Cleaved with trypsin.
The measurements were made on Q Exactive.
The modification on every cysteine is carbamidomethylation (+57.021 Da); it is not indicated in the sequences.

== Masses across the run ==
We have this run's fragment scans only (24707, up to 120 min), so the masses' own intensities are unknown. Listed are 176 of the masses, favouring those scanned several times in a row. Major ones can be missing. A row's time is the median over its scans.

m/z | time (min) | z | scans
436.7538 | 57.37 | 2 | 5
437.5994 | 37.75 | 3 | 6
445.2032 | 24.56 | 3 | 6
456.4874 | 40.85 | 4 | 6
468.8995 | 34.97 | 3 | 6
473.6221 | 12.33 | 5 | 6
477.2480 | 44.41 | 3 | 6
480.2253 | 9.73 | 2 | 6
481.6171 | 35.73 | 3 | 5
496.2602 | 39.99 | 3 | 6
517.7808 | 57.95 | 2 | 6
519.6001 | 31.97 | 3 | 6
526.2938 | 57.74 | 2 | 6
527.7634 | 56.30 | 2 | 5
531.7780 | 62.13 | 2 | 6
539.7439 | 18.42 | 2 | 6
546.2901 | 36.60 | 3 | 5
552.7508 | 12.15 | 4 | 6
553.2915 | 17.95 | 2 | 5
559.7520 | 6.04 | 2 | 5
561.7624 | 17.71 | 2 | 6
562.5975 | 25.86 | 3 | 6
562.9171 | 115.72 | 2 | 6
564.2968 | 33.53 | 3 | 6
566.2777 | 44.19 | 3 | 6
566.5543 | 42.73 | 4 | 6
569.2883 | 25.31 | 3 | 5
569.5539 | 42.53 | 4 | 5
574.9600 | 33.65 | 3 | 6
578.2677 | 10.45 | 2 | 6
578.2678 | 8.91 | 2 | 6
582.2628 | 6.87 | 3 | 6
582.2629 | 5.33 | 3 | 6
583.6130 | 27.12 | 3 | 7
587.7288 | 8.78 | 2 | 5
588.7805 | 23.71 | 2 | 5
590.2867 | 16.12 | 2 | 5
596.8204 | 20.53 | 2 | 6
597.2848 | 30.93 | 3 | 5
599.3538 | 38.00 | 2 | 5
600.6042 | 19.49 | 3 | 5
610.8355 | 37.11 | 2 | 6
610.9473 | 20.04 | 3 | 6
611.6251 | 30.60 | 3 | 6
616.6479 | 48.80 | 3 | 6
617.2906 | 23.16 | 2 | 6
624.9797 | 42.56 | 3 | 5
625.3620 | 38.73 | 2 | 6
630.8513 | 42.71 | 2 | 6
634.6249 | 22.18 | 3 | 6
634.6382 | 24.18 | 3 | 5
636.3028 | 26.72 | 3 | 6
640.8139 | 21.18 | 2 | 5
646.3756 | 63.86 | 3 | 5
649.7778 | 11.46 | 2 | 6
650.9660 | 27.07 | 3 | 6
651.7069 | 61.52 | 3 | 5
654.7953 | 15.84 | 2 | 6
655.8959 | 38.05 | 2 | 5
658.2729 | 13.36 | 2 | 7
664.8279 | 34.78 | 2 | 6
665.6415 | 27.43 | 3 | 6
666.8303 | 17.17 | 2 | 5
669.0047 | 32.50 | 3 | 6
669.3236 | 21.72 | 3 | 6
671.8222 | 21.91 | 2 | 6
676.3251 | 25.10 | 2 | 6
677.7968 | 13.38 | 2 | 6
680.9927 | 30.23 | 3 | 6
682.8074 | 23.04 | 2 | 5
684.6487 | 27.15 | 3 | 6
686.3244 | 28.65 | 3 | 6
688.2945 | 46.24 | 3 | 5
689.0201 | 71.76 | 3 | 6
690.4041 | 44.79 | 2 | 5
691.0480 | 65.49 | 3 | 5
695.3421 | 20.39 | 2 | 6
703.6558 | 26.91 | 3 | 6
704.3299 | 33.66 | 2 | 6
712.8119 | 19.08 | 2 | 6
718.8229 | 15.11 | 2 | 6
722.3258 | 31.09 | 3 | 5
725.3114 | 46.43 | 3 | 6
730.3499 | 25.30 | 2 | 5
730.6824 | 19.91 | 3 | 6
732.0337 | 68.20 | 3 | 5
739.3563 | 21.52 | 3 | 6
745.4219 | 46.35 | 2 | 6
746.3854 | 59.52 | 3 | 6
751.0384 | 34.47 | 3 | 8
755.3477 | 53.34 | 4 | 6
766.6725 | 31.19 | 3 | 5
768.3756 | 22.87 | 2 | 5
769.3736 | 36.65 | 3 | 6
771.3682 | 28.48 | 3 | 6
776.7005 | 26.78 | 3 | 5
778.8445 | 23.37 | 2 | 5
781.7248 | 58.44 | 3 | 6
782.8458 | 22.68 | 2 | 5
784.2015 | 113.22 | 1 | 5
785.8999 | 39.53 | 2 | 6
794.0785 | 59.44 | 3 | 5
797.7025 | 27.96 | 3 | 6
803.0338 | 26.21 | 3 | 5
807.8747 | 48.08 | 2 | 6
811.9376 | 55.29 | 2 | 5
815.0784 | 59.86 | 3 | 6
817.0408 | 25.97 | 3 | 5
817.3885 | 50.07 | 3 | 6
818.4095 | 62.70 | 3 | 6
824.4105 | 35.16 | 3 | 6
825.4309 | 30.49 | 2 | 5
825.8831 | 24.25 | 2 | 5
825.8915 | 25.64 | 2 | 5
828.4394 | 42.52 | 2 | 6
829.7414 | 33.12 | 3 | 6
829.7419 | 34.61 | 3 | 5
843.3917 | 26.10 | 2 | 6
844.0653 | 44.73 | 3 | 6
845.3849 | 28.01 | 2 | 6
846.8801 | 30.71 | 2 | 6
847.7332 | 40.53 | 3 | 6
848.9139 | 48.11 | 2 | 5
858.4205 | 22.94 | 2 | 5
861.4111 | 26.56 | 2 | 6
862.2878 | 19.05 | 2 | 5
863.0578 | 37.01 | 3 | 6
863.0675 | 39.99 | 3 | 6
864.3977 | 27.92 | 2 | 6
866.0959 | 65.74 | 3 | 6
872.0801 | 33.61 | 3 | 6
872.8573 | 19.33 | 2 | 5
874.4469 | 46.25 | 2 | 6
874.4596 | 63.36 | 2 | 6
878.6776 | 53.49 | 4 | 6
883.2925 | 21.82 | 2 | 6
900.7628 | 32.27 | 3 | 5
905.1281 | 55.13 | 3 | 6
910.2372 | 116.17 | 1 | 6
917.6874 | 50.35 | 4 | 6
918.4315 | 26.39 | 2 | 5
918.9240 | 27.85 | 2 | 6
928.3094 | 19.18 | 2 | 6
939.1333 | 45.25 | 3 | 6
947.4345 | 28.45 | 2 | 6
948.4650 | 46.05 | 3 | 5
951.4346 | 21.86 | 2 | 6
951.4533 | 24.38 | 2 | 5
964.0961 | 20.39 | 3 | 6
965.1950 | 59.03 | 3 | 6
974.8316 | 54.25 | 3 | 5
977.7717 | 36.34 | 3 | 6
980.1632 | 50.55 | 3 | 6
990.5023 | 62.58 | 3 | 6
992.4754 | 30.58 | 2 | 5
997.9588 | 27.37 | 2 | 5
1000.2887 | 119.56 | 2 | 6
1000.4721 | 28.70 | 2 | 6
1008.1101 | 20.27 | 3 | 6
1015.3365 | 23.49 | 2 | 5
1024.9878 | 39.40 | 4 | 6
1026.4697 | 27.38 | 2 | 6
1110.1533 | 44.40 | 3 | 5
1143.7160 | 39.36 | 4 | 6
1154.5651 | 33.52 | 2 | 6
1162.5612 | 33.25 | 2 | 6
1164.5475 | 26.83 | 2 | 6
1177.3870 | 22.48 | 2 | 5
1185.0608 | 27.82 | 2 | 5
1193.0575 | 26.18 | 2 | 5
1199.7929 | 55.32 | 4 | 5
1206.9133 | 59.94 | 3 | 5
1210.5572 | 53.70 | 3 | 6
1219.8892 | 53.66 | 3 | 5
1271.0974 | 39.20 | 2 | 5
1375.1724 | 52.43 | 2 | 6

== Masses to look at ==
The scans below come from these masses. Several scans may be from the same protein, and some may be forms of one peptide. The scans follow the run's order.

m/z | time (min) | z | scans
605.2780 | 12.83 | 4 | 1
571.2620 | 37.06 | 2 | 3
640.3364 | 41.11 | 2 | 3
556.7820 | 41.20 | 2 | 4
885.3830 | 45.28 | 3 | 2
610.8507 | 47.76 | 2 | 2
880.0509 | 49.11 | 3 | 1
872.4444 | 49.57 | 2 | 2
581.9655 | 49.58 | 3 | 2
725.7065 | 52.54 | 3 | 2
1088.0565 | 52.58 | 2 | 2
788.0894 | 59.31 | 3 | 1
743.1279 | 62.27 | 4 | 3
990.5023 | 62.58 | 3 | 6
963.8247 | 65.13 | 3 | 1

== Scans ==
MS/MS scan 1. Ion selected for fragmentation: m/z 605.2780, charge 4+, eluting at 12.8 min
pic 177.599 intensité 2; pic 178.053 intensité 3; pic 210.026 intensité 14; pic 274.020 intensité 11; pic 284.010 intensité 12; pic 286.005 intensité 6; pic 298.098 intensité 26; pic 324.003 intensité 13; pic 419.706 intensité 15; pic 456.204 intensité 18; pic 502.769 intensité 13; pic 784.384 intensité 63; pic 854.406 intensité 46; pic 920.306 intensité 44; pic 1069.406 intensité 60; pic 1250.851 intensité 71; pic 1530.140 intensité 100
Call: unidentified

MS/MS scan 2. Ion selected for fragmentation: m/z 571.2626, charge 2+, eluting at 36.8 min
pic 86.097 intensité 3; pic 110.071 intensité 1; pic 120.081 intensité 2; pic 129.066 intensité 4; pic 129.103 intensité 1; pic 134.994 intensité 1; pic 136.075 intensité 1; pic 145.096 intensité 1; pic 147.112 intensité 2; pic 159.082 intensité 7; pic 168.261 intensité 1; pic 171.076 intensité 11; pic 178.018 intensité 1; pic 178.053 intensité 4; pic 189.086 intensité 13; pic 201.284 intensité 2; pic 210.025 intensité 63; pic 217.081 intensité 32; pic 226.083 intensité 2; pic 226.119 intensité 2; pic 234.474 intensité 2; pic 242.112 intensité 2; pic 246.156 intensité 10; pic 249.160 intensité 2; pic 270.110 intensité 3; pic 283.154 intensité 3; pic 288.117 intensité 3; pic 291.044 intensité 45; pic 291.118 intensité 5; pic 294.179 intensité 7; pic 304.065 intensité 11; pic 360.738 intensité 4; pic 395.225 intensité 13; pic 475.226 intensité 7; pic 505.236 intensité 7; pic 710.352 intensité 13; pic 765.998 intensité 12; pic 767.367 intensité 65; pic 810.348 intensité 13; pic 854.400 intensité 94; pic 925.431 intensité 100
Call: TDASGWETFK - very high
Ions assigned:
120.081: immonium F
129.103: y1-H2O
147.112: y1
189.086: a2
217.081: b2
270.110: b3-H2O
288.117: b3
294.179: y2
395.225: y3
710.352: y5
767.367: y6
854.400: y7
925.431: y8

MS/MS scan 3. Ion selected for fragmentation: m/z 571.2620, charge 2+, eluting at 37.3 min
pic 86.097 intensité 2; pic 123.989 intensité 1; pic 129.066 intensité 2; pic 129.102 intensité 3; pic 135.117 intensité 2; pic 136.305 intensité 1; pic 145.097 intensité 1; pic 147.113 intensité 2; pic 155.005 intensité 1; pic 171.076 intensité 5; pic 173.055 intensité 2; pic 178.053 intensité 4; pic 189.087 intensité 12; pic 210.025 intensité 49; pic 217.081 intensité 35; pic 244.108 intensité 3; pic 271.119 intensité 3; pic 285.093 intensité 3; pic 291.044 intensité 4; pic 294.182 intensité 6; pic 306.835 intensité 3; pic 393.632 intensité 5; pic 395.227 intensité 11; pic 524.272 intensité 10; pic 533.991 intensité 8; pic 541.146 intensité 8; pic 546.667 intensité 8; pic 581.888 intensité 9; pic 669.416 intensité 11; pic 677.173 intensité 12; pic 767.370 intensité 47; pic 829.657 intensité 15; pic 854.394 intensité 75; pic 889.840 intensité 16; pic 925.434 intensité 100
The same precursor as scan 2. Shared peaks include scan 2's b2, y1, y2, y3, y6, y7 and y8.
Call: TDASGWETFK - very high
Ions assigned:
129.102: y1-H2O
147.113: y1
189.087: a2
217.081: b2
244.108: int(GW)
294.182: y2
395.227: y3
524.272: y4
767.370: y6
854.394: y7
925.434: y8

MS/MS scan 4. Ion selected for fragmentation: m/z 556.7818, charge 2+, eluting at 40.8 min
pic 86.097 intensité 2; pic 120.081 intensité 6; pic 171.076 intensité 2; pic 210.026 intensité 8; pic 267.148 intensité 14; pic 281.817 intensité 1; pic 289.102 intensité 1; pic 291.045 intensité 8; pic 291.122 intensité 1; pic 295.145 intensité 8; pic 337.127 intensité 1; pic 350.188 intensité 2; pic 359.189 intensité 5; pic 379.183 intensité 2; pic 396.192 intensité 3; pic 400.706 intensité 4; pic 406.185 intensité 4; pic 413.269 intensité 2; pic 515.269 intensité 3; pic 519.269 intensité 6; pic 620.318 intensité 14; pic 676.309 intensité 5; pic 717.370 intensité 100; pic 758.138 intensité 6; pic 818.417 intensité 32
Call: FFTPTICAR - very high
Ions assigned:
86.097: immonium L/I
120.081: immonium F
267.148: a2
295.145: b2
350.188: y6-H2O++
359.189: y6++
396.192: b3
400.706: y7-H2O++
406.185: y3
519.269: y4
620.318: y5
717.370: y6
818.417: y7

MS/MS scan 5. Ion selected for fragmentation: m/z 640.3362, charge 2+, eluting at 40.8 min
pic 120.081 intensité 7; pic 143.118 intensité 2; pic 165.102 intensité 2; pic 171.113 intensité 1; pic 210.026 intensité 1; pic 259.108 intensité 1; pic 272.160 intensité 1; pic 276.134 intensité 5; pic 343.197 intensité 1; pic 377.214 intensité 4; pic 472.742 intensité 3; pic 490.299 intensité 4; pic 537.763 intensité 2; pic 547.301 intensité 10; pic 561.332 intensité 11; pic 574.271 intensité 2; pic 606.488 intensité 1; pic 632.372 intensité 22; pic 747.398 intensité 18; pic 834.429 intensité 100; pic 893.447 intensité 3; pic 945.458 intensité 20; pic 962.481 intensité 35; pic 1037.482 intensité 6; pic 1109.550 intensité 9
Call: GLFQSDAALTTR - very high
Ions assigned:
120.081: immonium F
143.118: a2
171.113: b2
276.134: int(FQ)
377.214: y3
472.742: y9-H2O++
490.299: y4
561.332: y5
632.372: y6
747.398: y7
834.429: y8
945.458: y9-NH3
962.481: y9
1109.550: y10

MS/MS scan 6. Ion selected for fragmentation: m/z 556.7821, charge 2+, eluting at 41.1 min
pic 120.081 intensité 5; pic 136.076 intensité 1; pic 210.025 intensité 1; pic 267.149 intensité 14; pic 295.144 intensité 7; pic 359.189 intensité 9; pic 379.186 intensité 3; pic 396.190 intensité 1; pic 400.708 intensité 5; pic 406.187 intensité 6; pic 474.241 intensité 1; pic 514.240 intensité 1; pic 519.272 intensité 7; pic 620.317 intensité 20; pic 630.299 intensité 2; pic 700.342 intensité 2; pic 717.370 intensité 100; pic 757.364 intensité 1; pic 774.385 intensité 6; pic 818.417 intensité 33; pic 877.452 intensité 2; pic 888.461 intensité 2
Same precursor as scan 4 and at about the same time. Recurring here: that scan's b2, b3, y3, y4, y5, y6, y6++ and y7.
Call: FFTPTICAR - very high
Ions assigned:
120.081: immonium F
267.149: a2
295.144: b2
359.189: y6++
396.190: b3
400.708: y7-H2O++
406.187: y3
474.241: y8-H2O++
519.272: y4
620.317: y5
700.342: y6-NH3
717.370: y6
818.417: y7

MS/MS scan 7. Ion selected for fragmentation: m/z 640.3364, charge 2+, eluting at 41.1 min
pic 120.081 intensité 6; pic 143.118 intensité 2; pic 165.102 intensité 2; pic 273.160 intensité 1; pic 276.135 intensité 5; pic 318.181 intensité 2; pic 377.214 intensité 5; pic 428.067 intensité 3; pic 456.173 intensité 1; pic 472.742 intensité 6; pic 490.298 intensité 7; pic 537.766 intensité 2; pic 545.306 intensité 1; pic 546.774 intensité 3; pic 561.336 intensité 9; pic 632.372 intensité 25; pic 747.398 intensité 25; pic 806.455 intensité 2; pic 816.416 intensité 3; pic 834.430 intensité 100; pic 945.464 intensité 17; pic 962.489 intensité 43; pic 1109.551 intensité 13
The same precursor as scan 5 and at about the same time. Recurring here: that scan's y3, y4, y5, y6, y7, y8, y9 and y10.
Call: GLFQSDAALTTR - very high
Ions assigned:
120.081: immonium F
143.118: a2
276.135: int(FQ)
318.181: b3
377.214: y3
472.742: y9-H2O++
490.298: y4
546.774: y10-NH3++
561.336: y5
632.372: y6
747.398: y7
816.416: y8-H2O
834.430: y8
945.464: y9-NH3
962.489: y9
1109.551: y10

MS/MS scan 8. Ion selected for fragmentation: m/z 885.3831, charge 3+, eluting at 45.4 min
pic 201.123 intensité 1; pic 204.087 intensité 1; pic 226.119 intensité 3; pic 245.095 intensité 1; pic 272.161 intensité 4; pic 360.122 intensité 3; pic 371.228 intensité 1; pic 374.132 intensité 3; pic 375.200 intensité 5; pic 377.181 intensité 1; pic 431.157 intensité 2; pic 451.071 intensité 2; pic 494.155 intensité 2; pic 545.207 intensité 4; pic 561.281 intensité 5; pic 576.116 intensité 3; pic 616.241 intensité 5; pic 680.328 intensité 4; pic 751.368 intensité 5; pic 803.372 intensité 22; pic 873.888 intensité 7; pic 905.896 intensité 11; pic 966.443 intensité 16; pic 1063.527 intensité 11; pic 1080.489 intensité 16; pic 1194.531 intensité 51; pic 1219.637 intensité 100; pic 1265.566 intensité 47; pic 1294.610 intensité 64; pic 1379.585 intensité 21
Call: VGGSGDWSVPM[Oxidation]DANANNYNQWAER - high
Ions assigned:
245.095: int(PM[Oxidation])
360.122: int(PM[Oxidation]D)
375.200: y3
431.157: int(PM[Oxidation]DA)
545.207: int(PM[Oxidation]DAN)
561.281: y4
616.241: int(PM[Oxidation]DANA)
803.372: y6
966.443: y7
1080.489: y8
1194.531: y9
1265.566: y10

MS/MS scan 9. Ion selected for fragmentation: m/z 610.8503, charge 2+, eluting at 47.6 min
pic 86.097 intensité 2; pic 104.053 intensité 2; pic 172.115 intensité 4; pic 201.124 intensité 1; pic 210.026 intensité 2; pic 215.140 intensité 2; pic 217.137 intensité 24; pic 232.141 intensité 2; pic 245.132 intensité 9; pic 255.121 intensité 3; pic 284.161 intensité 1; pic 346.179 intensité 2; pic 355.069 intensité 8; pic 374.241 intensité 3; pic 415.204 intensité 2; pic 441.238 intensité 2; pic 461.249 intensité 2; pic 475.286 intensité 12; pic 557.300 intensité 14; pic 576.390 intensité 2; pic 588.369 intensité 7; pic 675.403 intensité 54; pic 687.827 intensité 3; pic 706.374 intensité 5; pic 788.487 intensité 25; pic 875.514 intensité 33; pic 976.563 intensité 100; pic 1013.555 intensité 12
Call: MLTSISLTNLK - very high
Ions assigned:
86.097: immonium L/I
104.053: immonium M
201.124: int(SI)
215.140: int(LT)
217.137: a2
245.132: b2
346.179: b3
374.241: y3
415.204: b4-H2O
475.286: y4
588.369: y5
675.403: y6
788.487: y7
875.514: y8
976.563: y9

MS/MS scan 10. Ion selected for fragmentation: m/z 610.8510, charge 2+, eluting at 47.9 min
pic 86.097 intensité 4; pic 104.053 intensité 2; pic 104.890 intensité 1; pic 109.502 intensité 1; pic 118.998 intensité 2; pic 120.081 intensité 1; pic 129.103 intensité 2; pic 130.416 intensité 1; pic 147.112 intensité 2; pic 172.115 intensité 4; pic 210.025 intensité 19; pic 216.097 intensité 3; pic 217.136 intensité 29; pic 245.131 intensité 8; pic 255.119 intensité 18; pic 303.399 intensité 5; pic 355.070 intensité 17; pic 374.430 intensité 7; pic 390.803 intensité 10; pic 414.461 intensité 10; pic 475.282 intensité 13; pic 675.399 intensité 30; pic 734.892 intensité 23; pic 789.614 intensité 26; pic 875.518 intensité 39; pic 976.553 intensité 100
Same precursor as scan 9 and at about the same time. Shared peaks include scan 9's b2, y4, y6, y8 and y9.
Call: MLTSISLTNLK - very high
Ions assigned:
86.097: immonium L/I
104.053: immonium M
129.103: y1-H2O
147.112: y1
216.097: int(TN)
217.136: a2
245.131: b2
475.282: y4
675.399: y6
875.518: y8
976.553: y9

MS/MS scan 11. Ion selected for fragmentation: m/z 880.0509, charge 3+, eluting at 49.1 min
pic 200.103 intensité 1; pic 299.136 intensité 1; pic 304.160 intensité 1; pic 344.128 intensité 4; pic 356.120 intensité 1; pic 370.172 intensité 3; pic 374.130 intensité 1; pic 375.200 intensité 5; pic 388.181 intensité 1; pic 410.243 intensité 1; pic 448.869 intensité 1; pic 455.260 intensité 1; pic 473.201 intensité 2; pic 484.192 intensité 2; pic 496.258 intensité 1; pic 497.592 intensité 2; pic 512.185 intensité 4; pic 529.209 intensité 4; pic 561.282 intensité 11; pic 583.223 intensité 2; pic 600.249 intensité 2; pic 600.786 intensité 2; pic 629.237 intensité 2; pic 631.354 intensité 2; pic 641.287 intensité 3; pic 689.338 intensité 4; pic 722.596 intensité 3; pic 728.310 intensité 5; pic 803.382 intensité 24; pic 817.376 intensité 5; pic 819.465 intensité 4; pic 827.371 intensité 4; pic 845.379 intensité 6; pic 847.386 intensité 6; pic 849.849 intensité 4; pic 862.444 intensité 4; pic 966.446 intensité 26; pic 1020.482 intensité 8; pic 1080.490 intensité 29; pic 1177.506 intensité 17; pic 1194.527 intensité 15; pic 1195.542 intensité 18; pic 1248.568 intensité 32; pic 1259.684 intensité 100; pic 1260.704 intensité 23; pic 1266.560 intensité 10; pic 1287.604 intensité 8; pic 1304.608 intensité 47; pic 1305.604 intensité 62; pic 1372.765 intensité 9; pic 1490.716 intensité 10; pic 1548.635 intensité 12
Compared with scan 8, the neutral mass is about 16.00 Da lighter. Recurring here: that scan's y3, y4, y6, y7, y8 and y9.
Call: VGGSGDWSVPMDANANNYNQWAER - high
Ions assigned:
304.160: y2
344.128: int(PMD)
375.200: y3
473.201: b6
529.209: int(PMDAN)
561.282: y4
600.249: int(PMDANA)
689.338: y5
803.382: y6
827.371: b9-H2O
845.379: b9
966.446: y7
1080.490: y8
1177.506: y9-NH3
1194.527: y9

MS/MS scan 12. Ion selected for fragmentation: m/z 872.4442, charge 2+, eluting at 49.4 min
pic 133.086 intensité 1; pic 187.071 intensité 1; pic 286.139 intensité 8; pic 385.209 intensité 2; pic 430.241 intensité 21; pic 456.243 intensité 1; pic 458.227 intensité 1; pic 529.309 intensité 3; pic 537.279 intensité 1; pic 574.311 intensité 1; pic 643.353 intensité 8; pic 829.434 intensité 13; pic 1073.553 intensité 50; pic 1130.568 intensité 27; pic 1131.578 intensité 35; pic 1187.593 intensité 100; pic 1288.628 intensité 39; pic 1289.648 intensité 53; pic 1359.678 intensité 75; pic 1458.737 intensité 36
Call: DAVVATGGPFWNVPTGR - very high
Ions assigned:
187.071: b2
286.139: b3
385.209: b4
430.241: y4
456.243: b5
529.309: y5
537.279: y9++
643.353: y6
829.434: y7
1073.553: y9
1130.568: y10
1131.578: y10 iso1
1187.593: y11
1288.628: y12
1359.678: y13
1458.737: y14

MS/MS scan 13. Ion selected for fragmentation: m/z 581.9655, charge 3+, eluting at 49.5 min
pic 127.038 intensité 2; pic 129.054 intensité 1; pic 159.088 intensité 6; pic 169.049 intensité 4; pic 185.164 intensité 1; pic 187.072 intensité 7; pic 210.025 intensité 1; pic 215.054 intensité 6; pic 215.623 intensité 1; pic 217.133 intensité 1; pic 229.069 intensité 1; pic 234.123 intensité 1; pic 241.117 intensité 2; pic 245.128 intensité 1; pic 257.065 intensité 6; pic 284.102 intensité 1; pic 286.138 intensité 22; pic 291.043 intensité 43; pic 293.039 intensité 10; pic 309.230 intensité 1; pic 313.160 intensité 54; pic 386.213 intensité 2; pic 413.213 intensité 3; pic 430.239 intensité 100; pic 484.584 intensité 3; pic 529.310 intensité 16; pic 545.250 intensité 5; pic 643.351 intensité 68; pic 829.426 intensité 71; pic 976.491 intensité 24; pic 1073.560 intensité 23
Same neutral mass as scan 12, in a different charge state and at about the same time. Shared peaks include scan 12's b2, b3, y4, y5, y6, y7 and y9.
Call: DAVVATGGPFWNVPTGR - very high
Ions assigned:
187.072: b2
215.623: y4++
217.133: int(PF-CO)
245.128: int(PF)
286.138: b3
413.213: y4-NH3
430.239: y4
529.310: y5
545.250: int(PFWN)
643.351: y6
829.426: y7
976.491: y8
1073.560: y9

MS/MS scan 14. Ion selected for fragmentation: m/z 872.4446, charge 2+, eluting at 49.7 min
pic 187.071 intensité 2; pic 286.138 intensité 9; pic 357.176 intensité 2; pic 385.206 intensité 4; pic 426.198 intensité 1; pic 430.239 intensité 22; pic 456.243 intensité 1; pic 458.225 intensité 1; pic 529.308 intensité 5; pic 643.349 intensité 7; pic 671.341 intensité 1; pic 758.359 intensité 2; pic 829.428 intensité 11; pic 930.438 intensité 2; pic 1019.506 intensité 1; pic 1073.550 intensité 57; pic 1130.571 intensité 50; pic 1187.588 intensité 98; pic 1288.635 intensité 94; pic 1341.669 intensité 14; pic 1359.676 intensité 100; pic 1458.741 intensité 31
The same neutral mass as scan 13, in a different charge state and at about the same time. Shared peaks include scan 13's b2, b3, y4, y5, y6, y7 and y9.
Call: DAVVATGGPFWNVPTGR - very high
Ions assigned:
187.071: b2
286.138: b3
385.206: b4
430.239: y4
456.243: b5
529.308: y5
643.349: y6
829.428: y7
1073.550: y9
1130.571: y10
1187.588: y11
1288.635: y12
1341.669: y13-H2O
1359.676: y13
1458.741: y14

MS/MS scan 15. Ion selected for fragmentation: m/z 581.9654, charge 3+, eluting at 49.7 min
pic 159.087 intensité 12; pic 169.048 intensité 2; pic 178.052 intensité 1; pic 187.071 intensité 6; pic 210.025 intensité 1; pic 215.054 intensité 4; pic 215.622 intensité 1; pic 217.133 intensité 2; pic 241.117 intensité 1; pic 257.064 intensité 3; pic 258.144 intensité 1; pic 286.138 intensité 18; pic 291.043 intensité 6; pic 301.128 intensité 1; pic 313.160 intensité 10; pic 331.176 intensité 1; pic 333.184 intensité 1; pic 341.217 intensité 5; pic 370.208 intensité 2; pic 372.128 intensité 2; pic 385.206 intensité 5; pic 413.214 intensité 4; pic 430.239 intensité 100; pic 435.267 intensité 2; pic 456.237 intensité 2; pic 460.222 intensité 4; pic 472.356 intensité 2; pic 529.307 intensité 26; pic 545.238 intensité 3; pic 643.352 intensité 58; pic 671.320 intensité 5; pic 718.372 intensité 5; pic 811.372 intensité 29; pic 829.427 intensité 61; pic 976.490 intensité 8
Same neutral mass as scan 14, in a different charge state and at about the same time. Recurring here: scan 14's b2, b3, b4, b5, y4, y5, y6 and y7.
Call: DAVVATGGPFWNVPTGR - very high
Ions assigned:
187.071: b2
215.622: y4++
258.144: a3
286.138: b3
301.128: int(WN)
333.184: y3
341.217: int(AVVA)
385.206: b4
413.214: y4-NH3
430.239: y4
456.237: b5
529.307: y5
643.352: y6
671.320: b8
829.427: y7
976.490: y8

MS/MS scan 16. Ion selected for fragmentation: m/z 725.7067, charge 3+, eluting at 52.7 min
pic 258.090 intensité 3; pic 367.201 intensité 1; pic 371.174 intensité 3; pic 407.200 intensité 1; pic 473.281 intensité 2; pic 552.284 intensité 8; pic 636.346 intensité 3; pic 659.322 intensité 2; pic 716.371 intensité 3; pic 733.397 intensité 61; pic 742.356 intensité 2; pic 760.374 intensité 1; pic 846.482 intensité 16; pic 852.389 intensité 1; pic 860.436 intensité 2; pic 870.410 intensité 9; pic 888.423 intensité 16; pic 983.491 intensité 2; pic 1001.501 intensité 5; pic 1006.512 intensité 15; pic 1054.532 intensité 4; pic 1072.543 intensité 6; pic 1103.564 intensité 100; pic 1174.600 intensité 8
Call: LTCGQVTAGLAPCLPYLQGR - very high
Ions assigned:
258.090: int(PC)
367.201: y6++
371.174: int(PCL)
473.281: y4
552.284: y9++
636.346: y5
659.322: b6
716.371: y6-NH3
733.397: y6
742.356: b7-H2O
846.482: y7
870.410: b9-H2O
888.423: b9
983.491: b10-H2O
1001.501: b10
1006.512: y8
1054.532: b11-H2O
1072.543: b11
1103.564: y9
1174.600: y10

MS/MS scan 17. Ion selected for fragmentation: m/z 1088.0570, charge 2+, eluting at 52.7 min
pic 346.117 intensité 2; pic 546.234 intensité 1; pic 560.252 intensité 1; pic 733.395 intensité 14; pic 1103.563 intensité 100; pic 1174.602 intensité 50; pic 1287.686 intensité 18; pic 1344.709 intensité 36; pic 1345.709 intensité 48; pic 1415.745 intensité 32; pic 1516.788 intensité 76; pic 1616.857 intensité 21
Same neutral mass as scan 16, at another charge and at about the same time. The peaks in common include scan 16's y6, y9 and y10.
Call: LTCGQVTAGLAPCLPYLQGR - high
Ions assigned:
346.117: int(CGQ)
560.252: b5
733.395: y6
1103.563: y9
1174.602: y10
1287.686: y11
1344.709: y12
1345.709: y12 iso1
1415.745: y13
1516.788: y14

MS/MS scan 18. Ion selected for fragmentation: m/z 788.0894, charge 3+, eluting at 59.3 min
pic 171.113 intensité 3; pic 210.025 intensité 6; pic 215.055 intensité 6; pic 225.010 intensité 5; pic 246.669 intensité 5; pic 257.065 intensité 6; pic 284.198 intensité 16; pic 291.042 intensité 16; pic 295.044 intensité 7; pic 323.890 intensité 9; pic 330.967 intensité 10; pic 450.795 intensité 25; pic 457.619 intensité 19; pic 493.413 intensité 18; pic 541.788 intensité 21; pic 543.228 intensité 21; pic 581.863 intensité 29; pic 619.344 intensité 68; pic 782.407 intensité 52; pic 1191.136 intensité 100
Call: GLLIVDQQLVSDPTTYPFVEK - low
Ions assigned:
171.113: b2
284.198: b3
619.344: y5
782.407: y6

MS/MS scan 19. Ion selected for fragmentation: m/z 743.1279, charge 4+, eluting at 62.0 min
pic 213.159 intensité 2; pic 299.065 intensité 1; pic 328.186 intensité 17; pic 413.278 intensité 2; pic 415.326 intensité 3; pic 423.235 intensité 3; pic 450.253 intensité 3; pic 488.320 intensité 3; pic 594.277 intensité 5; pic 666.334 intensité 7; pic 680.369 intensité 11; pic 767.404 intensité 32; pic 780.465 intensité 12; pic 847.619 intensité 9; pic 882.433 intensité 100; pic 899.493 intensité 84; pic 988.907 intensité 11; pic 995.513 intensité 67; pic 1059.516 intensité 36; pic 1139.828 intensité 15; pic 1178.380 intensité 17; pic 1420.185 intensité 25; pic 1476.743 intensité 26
Call: IVDIPPSAFAFDSNTGAGTIIDSGTVFTR - high
Ions assigned:
213.159: b2
328.186: b3
423.235: y3
680.369: y6
767.404: y7
882.433: y8
995.513: y9
1420.185: y28-NH3++

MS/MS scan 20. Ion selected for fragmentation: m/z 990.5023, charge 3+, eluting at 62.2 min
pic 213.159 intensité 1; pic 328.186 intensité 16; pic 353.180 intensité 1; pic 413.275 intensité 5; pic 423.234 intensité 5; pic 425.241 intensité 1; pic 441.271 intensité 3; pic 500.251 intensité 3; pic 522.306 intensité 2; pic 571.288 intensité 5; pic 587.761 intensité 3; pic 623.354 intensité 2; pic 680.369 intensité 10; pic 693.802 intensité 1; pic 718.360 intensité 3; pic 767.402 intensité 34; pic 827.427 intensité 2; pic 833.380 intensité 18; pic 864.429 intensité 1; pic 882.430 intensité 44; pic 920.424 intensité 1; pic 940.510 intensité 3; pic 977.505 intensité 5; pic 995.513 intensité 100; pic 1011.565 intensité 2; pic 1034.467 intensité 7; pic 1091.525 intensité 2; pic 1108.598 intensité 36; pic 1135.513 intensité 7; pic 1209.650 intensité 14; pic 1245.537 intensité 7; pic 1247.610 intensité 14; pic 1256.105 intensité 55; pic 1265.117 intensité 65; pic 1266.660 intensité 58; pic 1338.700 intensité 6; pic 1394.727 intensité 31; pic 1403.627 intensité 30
The same neutral mass as scan 19, at another charge and at about the same time. Recurring here: scan 19's b2, b3, y3, y6, y7, y8 and y9.
Call: IVDIPPSAFAFDSNTGAGTIIDSGTVFTR - very high
Ions assigned:
213.159: b2
328.186: b3
353.180: int(PPSA)
413.275: a4
423.234: y3
425.241: int(VDIP)
441.271: b4
500.251: int(PPSAF)
522.306: y4
571.288: int(PPSAFA)
623.354: y5
680.369: y6
767.402: y7
864.429: y8-H2O
882.430: y8
940.510: b9
977.505: y9-H2O
995.513: y9
1108.598: y10
1209.650: y11
1256.105: y25-H2O++
1265.117: y25++
1266.660: y12
1394.727: y14

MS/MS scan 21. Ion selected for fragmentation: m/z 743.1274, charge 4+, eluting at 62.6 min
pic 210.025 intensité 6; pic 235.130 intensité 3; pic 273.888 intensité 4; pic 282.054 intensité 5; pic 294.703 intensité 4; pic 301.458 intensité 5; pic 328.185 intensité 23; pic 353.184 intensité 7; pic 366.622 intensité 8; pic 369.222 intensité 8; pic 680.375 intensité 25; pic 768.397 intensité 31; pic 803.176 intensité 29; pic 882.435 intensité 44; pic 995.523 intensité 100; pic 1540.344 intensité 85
Same precursor as scan 19. The peaks in common include that scan's b3, y6, y8 and y9.
Call: IVDIPPSAFAFDSNTGAGTIIDSGTVFTR - low
Ions assigned:
328.185: b3
353.184: int(PPSA)
680.375: y6
882.435: y8
995.523: y9

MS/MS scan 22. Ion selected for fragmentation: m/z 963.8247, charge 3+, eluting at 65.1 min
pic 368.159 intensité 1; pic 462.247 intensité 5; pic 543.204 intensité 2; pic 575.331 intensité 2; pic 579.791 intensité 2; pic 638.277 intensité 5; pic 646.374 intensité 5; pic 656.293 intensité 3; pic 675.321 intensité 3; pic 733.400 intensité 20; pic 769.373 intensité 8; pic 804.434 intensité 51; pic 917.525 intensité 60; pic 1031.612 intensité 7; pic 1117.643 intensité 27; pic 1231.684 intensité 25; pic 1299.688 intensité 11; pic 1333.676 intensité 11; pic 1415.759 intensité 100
Call: ESN[Deamidated]GATLLSSSLQANPSNSLIASAITWR - high
Ions assigned:
462.247: y3
543.204: b6-H2O
575.331: y4
646.374: y5
656.293: b7-H2O
733.400: y6
769.373: b8-H2O
804.434: y7
917.525: y8
1117.643: y10
1231.684: y11
1415.759: y13

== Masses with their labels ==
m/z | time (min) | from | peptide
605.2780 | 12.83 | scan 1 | unassigned
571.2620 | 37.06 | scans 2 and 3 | TDASGWETFK
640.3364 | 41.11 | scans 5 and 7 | GLFQSDAALTTR
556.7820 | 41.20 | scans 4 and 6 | FFTPTICAR
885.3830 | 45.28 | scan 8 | VGGSGDWSVPM[Oxidation]DANANNYNQWAER
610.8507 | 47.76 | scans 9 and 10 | MLTSISLTNLK
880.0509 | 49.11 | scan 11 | VGGSGDWSVPMDANANNYNQWAER
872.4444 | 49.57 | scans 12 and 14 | DAVVATGGPFWNVPTGR
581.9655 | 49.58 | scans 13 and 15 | DAVVATGGPFWNVPTGR
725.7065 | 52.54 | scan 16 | LTCGQVTAGLAPCLPYLQGR
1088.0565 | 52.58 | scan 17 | LTCGQVTAGLAPCLPYLQGR
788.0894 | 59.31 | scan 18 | GLLIVDQQLVSDPTTYPFVEK (uncertain)
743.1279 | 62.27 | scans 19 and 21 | IVDIPPSAFAFDSNTGAGTIIDSGTVFTR
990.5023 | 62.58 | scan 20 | IVDIPPSAFAFDSNTGAGTIIDSGTVFTR
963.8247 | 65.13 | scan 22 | ESN[Deamidated]GATLLSSSLQANPSNSLIASAITWR